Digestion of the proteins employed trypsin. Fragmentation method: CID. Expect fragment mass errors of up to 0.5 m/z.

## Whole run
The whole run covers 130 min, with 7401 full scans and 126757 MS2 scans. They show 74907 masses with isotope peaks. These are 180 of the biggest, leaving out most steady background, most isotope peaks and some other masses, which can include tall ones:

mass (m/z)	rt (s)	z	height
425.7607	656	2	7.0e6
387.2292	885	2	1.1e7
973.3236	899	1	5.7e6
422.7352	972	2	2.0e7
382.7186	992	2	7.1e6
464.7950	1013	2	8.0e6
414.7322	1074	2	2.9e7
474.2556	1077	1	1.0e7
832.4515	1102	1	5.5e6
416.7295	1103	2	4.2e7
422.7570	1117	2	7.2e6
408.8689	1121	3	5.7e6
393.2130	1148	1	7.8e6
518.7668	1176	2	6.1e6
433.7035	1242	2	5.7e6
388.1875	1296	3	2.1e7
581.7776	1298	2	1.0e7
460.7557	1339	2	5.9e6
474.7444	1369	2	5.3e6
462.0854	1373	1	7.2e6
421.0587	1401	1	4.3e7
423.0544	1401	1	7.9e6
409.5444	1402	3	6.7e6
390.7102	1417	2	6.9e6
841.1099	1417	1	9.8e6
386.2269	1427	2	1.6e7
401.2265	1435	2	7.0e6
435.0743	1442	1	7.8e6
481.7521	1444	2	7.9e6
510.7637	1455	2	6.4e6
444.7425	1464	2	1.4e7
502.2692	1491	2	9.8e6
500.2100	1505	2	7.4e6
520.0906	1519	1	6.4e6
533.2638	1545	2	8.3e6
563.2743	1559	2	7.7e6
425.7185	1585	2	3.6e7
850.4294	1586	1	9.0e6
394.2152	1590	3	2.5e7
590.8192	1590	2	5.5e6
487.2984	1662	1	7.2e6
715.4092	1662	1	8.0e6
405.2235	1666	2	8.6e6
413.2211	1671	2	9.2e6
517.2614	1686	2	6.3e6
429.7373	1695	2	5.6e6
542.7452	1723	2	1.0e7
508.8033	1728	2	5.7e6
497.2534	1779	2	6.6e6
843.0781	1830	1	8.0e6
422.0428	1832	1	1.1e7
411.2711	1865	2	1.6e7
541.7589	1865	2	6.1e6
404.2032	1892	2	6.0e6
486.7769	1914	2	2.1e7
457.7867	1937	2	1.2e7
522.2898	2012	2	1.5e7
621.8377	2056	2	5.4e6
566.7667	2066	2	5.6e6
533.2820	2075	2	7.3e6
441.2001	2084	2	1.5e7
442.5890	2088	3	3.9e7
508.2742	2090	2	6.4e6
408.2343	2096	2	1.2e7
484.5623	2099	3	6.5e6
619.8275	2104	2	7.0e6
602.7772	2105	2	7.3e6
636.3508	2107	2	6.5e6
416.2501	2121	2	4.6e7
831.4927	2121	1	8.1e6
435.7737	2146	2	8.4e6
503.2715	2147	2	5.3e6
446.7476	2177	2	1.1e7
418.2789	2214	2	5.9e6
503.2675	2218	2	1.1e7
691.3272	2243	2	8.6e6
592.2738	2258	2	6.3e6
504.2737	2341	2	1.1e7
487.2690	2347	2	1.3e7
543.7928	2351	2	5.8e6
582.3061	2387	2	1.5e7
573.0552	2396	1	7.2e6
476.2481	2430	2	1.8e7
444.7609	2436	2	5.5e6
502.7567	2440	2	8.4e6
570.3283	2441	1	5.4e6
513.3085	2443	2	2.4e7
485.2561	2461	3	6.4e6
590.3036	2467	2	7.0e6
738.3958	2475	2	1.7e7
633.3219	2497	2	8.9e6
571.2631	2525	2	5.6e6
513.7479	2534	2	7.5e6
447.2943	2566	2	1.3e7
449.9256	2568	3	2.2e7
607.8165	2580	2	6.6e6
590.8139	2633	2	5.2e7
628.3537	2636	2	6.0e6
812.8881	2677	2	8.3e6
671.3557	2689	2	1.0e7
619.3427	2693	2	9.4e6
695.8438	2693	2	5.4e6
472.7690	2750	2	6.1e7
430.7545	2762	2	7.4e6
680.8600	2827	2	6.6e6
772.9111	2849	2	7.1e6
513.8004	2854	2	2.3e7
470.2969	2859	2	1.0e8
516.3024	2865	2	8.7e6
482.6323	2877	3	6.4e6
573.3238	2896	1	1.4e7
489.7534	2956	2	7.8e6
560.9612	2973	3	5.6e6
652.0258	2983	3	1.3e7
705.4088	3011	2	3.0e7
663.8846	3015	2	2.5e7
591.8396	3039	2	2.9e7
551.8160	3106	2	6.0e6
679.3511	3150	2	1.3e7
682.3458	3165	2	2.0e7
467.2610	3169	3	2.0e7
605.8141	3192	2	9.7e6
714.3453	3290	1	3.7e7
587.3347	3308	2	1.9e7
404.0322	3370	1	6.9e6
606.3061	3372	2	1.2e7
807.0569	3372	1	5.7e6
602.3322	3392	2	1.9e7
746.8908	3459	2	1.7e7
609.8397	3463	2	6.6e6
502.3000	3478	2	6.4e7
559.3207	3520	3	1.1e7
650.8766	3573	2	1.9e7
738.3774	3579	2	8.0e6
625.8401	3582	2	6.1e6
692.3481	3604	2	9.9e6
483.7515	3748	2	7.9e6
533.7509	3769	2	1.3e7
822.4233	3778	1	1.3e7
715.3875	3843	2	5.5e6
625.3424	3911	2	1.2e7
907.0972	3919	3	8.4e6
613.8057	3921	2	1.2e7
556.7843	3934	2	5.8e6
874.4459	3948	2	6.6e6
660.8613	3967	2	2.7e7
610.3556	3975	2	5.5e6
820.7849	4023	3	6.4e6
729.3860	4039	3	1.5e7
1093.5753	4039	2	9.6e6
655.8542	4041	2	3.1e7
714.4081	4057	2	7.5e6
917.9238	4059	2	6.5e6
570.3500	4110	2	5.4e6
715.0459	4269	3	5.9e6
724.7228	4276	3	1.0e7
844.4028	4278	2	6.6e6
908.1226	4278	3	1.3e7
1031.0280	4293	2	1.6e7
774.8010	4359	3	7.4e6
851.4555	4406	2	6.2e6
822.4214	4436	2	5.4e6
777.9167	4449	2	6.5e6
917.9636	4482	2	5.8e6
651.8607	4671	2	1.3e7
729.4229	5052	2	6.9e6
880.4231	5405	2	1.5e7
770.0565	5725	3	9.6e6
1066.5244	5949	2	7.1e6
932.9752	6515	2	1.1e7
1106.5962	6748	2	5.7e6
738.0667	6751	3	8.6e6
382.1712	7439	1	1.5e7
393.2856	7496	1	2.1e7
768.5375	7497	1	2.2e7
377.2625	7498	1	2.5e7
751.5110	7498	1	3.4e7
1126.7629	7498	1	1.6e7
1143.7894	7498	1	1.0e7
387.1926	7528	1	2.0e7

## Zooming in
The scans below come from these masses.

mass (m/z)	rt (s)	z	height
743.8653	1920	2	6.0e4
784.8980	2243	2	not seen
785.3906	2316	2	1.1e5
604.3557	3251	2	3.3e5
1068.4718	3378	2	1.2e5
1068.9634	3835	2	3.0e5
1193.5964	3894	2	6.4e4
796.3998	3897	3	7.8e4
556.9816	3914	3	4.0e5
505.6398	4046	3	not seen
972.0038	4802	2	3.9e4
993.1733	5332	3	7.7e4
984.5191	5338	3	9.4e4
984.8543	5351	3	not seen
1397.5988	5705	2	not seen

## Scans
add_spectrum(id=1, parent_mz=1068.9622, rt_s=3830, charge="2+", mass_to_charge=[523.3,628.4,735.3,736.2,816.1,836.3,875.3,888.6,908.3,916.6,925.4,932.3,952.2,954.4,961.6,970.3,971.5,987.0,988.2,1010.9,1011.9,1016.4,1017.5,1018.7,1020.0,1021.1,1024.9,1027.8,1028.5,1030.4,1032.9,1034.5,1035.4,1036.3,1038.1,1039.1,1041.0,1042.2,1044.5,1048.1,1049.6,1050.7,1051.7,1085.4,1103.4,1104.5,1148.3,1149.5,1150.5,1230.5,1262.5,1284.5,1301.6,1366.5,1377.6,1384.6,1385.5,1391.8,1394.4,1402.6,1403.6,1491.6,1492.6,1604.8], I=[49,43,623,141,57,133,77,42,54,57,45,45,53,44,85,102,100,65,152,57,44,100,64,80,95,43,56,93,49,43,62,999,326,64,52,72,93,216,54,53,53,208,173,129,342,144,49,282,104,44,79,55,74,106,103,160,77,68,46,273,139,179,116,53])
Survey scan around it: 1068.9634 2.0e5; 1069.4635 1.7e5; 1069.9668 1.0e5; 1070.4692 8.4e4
Candidate: N(deam)GDGTSLNDLDPTTPDNFDK, fairly high, 90%
Peak annotations:
mz,ion
523.3,y4
735.3,y6
736.2,y6 isotope
836.3,y7
875.3,b9
925.4,y17 2+
970.3,b10-H2O
1016.4,y9-H2O
1017.5,y9-H2O isotope
1034.5,y9
1035.4,y9 isotope
1085.4,b11-H2O
1103.4,b11
1104.5,b11 isotope
1149.5,y10
1150.5,y10 isotope
1262.5,y11
1284.5,b13-NH3
1301.6,b13
1377.6,y12
1384.6,b14-H2O
1402.6,b14
1403.6,b14 isotope
1491.6,y13
1492.6,y13 isotope
1604.8,y14

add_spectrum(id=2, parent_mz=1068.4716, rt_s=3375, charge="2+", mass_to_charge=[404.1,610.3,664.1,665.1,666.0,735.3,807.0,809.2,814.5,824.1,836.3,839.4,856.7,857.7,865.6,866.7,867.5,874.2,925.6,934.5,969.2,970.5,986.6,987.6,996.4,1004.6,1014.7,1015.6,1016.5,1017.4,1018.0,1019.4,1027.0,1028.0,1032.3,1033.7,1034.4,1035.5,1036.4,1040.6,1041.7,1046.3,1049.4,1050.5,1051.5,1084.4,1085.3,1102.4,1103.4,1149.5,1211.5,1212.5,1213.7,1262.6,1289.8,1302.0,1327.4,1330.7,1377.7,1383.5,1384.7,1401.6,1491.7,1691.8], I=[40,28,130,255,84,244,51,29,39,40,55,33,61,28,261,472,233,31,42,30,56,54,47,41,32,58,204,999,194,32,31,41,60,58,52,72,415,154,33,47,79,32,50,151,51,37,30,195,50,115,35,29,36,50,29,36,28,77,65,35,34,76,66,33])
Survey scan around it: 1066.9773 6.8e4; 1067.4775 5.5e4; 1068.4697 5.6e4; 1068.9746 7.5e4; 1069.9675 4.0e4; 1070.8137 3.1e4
Compared with scan 1, the neutral mass is about 0.98 Da lighter. Recurring here: scan 1's y6, y7, y9, y10, y11, y12, y13 and y17 2+.
Candidate: NGDGTSLNDLDPTTPDNFDK, fairly high, 90%
Peak annotations:
mz,ion
735.3,y6
836.3,y7
874.2,b9
925.6,y17 2+
970.5,b10-NH3
1034.4,y9
1035.5,y9 isotope
1084.4,b11-H2O
1102.4,b11
1103.4,b11 isotope
1149.5,y10
1262.6,y11
1377.7,y12
1383.5,b14-H2O
1401.6,b14
1491.7,y13
1691.8,y15

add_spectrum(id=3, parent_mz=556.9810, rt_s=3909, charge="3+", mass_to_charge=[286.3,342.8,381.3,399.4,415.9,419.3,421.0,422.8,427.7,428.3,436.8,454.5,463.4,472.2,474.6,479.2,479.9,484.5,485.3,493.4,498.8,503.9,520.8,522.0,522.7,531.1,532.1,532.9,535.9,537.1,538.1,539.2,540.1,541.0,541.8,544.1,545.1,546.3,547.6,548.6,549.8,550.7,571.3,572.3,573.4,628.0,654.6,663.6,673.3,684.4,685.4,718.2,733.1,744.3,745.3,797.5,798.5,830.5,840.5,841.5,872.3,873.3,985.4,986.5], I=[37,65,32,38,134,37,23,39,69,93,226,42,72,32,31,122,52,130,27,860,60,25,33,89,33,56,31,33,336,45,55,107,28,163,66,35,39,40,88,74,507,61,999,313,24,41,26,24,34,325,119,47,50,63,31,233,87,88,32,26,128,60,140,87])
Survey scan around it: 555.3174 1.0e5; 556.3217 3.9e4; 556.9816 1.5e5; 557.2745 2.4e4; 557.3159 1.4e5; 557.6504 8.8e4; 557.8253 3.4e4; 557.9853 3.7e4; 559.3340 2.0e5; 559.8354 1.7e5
Candidate: SFDHSVAQIIPLTLK, high, 99%
Peak annotations:
mz,ion
399.4,y7 2+
436.8,b8 2+
463.4,y8 2+
479.2,y13 3+
484.5,b9-H2O 2+
493.4,b9 2+
498.8,y9 2+
541.0,b10-H2O 2+
549.8,b10 2+
571.3,y5
572.3,y5 isotope
673.3,b6
684.4,y6
685.4,y6 isotope
744.3,b7
745.3,b7 isotope
797.5,y7
798.5,y7 isotope
872.3,b8
873.3,b8 isotope
985.4,b9
986.5,b9 isotope

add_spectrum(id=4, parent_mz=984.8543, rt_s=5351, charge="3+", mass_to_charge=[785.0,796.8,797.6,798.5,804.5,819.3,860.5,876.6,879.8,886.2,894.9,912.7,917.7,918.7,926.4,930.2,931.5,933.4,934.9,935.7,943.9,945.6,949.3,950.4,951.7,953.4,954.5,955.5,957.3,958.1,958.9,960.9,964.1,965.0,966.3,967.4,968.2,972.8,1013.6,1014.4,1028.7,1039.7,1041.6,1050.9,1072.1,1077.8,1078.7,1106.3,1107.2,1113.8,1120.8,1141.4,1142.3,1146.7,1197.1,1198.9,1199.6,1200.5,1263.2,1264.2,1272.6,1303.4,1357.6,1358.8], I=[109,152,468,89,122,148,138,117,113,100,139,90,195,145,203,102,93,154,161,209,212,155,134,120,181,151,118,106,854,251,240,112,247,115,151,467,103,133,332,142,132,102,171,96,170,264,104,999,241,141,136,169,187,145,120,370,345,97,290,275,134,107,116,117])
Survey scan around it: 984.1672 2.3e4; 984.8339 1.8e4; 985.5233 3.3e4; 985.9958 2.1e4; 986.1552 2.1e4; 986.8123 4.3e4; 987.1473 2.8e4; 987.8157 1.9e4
Candidate: AEILENAGQLPLAYVTAATHGLTEIAER with an M+1 precursor, medium, 70%
Peak annotations:
mz,ion
926.4,b9
957.3,y18 2+
964.1,b19 2+
1013.6,y19 2+
1039.7,b10
1077.8,y20 2+
1106.3,y21 2+
1198.9,y23 2+
1263.2,y24 2+

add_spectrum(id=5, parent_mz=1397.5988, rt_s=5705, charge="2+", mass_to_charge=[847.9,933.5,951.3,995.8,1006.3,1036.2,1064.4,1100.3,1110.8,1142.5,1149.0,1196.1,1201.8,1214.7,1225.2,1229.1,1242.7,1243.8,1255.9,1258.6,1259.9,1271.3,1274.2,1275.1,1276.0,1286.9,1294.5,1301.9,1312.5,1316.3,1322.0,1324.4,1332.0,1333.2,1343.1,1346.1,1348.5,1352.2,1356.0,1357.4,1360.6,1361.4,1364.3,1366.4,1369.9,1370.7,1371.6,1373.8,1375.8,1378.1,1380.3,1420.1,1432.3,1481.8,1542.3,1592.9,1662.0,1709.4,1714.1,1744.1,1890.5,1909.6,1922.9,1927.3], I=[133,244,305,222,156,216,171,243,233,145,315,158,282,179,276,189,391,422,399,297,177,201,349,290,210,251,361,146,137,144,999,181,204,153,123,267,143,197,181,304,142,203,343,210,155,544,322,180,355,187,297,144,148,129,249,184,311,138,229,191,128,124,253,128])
Candidate: YFSLDDDDEEAAEMVLREEEFEL, fairly high, 90%
Peak annotations:
mz,ion
847.9,y14 2+
951.3,y7
1064.4,y8
1100.3,b9
1142.5,y19 2+
1229.1,b10
1242.7,y21 2+
1294.5,y10
1316.3,y22 2+

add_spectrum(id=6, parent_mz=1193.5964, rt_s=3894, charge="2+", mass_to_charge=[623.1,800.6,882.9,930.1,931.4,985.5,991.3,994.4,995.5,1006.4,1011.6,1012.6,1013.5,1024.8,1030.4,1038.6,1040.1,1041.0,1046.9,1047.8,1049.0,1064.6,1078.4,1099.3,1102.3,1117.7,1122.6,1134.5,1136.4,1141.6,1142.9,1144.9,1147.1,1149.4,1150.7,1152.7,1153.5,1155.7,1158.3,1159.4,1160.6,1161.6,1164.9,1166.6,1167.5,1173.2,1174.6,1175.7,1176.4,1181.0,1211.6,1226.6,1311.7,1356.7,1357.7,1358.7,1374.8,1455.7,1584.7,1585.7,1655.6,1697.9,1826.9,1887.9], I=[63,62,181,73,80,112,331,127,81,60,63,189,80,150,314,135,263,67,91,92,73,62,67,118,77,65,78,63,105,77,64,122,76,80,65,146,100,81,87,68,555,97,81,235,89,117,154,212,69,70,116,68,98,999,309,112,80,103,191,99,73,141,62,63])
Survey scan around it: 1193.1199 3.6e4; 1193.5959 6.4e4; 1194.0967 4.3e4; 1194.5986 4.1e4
Candidate: STGTNVEIEVPVPYDATNPNIR, fairly high, 90%
Peak annotations:
mz,ion
931.4,b9
1011.6,y18-H2O 2+
1012.6,b10-H2O
1030.4,b10
1160.6,y10
1161.6,y10 isotope
1226.6,b12
1356.7,y12
1357.7,y12 isotope
1455.7,y13
1584.7,y14 or b15-NH3
1655.6,b16-NH3
1697.9,y15
1826.9,y16
1887.9,b18

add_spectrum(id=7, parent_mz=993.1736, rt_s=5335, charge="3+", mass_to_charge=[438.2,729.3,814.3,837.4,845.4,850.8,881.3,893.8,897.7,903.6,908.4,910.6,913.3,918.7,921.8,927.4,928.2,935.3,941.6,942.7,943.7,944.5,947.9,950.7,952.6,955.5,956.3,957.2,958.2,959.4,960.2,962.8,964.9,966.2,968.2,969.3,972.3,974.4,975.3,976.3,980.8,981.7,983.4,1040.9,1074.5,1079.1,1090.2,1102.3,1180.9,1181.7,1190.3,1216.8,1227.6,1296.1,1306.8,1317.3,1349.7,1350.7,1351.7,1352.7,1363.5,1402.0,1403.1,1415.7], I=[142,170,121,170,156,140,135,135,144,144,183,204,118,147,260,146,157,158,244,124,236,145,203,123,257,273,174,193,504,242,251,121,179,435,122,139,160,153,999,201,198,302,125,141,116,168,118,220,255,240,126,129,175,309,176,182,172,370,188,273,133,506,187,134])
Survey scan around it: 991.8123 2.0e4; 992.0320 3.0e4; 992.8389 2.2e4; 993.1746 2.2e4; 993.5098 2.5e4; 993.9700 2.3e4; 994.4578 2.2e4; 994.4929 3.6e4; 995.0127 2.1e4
Candidate: DDINSAPALAVEATYINQNFSQQVLVR with an M+1 precursor, medium, 65%
Peak annotations:
mz,ion
955.5,y16 2+
1040.9,y18 2+
1074.5,b20 2+
1216.8,y22 2+
1296.1,b24 2+
1317.3,y24 2+
1350.7,b14-H2O
1351.7,b14-H2O isotope
1402.0,b26 2+

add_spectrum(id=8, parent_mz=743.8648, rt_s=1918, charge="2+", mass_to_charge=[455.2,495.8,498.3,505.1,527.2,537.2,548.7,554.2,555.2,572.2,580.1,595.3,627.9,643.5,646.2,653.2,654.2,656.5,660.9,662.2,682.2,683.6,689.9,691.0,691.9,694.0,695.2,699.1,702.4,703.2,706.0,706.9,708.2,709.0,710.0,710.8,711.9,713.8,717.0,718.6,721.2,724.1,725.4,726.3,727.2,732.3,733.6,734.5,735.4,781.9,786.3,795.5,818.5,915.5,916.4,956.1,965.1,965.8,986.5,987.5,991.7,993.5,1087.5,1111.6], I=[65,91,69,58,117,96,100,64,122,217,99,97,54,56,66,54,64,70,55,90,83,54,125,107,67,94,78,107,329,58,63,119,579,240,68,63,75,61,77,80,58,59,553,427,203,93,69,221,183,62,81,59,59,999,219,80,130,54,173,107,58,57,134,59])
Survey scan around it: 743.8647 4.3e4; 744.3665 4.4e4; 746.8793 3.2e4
Candidate: ANDVTAPGGGALSGGSR, fairly high, 85%
Peak annotations:
mz,ion
554.2,b6-H2O
555.2,b6-NH3
572.2,b6
708.2,y16 2+ or b8-H2O
818.5,y10
915.5,y11
916.4,y11 isotope
986.5,y12
987.5,y12 isotope
1087.5,y13
1111.6,b13

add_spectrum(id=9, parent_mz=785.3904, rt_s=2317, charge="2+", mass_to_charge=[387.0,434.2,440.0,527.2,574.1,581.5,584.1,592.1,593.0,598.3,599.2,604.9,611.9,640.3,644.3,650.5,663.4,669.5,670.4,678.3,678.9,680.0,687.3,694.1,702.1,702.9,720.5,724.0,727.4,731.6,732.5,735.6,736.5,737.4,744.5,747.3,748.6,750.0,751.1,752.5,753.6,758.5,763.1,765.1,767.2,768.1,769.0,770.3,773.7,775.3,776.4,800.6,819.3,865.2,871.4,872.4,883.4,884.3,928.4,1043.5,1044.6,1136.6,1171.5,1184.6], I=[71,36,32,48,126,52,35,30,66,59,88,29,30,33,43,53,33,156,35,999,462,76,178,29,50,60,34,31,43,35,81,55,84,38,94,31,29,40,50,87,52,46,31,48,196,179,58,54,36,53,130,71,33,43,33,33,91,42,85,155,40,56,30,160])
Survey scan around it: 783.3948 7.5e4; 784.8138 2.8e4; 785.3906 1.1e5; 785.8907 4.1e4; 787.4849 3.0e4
Candidate: VDPSQN(deam)GALGPVATDK, high, 98%
Peak annotations:
mz,ion
434.2,y4
527.2,b5
669.5,y14-H2O 2+
678.3,y14 2+
687.3,y7
770.3,b8
776.4,parent-H2O 2+
871.4,y9
883.4,b9
884.3,b9 isotope
928.4,y10
1043.5,y11
1044.6,y11 isotope
1136.6,b12
1171.5,y12

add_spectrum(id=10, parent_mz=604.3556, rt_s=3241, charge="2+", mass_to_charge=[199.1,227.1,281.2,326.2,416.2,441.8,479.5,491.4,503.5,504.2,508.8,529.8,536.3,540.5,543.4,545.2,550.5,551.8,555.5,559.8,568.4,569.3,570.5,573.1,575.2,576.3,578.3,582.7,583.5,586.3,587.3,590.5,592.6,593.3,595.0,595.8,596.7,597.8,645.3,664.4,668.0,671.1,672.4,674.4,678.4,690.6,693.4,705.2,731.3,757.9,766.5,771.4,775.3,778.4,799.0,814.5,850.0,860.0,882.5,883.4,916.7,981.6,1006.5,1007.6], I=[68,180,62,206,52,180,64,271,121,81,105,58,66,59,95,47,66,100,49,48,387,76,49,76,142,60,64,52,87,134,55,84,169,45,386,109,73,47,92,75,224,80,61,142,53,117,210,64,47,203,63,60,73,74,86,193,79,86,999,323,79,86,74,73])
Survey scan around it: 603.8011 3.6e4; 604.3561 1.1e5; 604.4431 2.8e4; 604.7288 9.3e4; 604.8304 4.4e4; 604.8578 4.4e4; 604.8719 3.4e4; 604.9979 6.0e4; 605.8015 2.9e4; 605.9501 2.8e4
Candidate: ILVPLPEAEAR, low, 50%
Peak annotations:
mz,ion
199.1,a2
227.1,b2
326.2,b3
441.8,y8 2+
491.4,y9 2+
536.3,b5
575.2,y5
576.3,y5 isotope
595.0,parent-H2O 2+
882.5,y8
883.4,y8 isotope
981.6,y9

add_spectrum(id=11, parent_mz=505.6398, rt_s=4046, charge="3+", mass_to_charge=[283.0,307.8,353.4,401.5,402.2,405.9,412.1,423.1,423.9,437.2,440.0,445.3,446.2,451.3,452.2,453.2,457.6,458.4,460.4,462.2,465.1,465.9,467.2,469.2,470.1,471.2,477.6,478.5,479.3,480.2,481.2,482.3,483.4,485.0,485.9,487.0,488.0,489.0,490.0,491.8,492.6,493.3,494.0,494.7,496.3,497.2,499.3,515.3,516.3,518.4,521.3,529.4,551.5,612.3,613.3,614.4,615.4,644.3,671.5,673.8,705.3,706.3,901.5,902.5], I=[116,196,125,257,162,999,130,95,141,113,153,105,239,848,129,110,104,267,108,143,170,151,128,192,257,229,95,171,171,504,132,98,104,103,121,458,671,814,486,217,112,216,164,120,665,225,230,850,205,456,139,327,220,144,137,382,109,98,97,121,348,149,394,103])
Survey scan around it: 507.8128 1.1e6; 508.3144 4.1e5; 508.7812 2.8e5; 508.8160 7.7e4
Candidate: APPTIPGAPVVGGLLR, high, 99%
Peak annotations:
mz,ion
353.4,b8 2+
405.9,y8 2+
451.3,b10 2+
458.4,y4
470.1,y10 2+
480.2,b5
481.2,b5 isotope
515.3,y5
516.3,y5 isotope
518.4,y11 2+
529.4,b12 2+
614.4,y6
615.4,y6 isotope
673.8,y14 2+
705.3,b8
706.3,b8 isotope
901.5,b10
902.5,b10 isotope

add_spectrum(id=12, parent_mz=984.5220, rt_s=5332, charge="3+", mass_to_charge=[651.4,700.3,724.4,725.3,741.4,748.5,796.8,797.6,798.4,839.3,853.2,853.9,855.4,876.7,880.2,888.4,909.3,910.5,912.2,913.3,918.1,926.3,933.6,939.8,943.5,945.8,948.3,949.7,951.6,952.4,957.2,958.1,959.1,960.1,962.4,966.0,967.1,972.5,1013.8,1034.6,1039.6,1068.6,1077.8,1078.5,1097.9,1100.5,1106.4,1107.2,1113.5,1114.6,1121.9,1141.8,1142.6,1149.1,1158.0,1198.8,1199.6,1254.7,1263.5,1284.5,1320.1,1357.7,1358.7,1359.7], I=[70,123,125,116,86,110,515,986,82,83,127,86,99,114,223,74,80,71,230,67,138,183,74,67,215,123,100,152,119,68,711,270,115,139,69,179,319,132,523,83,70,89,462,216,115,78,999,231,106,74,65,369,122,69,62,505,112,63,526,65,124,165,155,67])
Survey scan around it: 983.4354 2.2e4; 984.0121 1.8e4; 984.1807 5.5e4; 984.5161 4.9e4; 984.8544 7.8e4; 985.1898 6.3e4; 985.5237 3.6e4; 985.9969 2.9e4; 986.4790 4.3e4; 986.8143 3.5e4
Candidate: AEILENAGQLPLAYVTAATHGLTEIAER, fairly high, 90%
Peak annotations:
mz,ion
700.3,y6-H2O
724.4,b7-NH3
741.4,b7
888.4,y8
918.1,y26 3+
926.3,b9
957.2,y18 2+
1013.8,y19 2+
1039.6,b10
1077.8,y20 2+
1106.4,y21 2+
1141.8,y22 2+
1198.8,y23 2+
1263.5,y24 2+
1320.1,y25 2+

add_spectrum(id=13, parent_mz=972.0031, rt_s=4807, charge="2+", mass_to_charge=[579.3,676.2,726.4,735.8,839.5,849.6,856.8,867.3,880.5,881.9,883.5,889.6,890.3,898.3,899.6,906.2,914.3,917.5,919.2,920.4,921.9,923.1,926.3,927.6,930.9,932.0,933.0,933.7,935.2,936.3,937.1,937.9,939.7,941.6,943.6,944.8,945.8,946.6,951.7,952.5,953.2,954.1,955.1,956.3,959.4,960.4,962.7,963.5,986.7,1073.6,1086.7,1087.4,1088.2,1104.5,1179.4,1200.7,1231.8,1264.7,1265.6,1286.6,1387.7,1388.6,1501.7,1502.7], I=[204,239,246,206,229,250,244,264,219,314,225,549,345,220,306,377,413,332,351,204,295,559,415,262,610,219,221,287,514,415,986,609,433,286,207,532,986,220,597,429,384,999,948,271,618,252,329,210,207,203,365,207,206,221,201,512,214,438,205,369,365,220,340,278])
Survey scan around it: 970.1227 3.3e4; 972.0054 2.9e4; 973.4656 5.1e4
Candidate: NVDNLTGQYVLFLGAYR, fairly high, 90%
Peak annotations:
mz,ion
579.3,y5
726.4,y6
839.5,y7
962.7,parent-H2O 2+
1104.5,b10
1286.6,y11
1387.7,y12
1388.6,y12 isotope

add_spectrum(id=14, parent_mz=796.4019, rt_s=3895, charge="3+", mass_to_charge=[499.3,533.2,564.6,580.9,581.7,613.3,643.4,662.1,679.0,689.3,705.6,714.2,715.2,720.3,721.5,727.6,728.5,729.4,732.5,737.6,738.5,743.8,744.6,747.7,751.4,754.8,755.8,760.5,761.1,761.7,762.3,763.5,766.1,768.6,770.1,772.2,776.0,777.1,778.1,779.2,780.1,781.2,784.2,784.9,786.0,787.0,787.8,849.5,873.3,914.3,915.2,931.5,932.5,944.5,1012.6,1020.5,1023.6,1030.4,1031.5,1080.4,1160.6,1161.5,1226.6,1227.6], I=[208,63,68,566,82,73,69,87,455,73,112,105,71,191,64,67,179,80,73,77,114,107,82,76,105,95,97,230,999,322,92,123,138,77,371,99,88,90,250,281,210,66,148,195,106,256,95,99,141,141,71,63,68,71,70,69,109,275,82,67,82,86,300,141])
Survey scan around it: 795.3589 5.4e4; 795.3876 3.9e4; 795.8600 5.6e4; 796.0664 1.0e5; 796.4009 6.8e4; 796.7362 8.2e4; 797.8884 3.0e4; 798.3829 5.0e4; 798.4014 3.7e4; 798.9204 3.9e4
Candidate: STGTNVEIEVPVPYDATNPNIR with an M+1 precursor, fairly high, 90%
Peak annotations:
mz,ion
499.3,y4
564.6,b11 2+
580.9,y10 2+
613.3,y5
679.0,y12 2+
689.3,b7
728.5,y13 2+
743.8,b14 2+
849.5,y15 2+
914.3,y16 2+ or b9-NH3
931.5,b9
944.5,b18 2+
1012.6,b10-H2O
1020.5,y18 2+
1030.4,b10
1031.5,b10 isotope
1160.6,y10
1226.6,b12
1227.6,b12 isotope

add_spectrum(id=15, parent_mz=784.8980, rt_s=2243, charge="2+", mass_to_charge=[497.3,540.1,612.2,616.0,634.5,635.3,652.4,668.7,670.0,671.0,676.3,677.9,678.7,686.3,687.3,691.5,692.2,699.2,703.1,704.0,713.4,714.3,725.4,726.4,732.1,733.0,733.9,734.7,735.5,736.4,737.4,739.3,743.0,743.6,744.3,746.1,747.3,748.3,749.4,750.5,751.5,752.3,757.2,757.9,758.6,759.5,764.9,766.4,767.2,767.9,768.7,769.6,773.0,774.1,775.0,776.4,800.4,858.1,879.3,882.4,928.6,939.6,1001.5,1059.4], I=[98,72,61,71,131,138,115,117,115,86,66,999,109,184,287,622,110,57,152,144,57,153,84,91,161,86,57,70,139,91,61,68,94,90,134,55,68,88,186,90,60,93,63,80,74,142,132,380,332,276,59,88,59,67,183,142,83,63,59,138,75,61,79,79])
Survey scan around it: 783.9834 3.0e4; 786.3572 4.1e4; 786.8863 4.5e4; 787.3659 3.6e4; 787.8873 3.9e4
Compared with scan 9, this peptide measures about 0.98 Da lighter. The peaks in common include that scan's y7, y10 and y14 2+.
Candidate: VDPSQNGALGPVATDK, fairly high, 90%
Peak annotations:
mz,ion
677.9,y14 2+
687.3,y7
735.5,y15 2+
752.3,b8-NH3
800.4,y8
882.4,b9
928.6,y10
939.6,b10

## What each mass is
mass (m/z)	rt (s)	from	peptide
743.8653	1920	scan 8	ANDVTAPGGGALSGGSR
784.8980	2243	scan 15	VDPSQNGALGPVATDK
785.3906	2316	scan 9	VDPSQN(deam)GALGPVATDK
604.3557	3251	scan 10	ILVPLPEAEAR (uncertain)
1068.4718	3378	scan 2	NGDGTSLNDLDPTTPDNFDK
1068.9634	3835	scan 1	N(deam)GDGTSLNDLDPTTPDNFDK
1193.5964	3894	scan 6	STGTNVEIEVPVPYDATNPNIR
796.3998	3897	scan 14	STGTNVEIEVPVPYDATNPNIR with an M+1 precursor
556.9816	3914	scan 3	SFDHSVAQIIPLTLK
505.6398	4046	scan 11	APPTIPGAPVVGGLLR
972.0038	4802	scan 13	NVDNLTGQYVLFLGAYR
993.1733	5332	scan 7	DDINSAPALAVEATYINQNFSQQVLVR with an M+1 precursor (uncertain)
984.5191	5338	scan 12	AEILENAGQLPLAYVTAATHGLTEIAER
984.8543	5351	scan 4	AEILENAGQLPLAYVTAATHGLTEIAER with an M+1 precursor (uncertain)
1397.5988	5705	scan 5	YFSLDDDDEEAAEMVLREEEFEL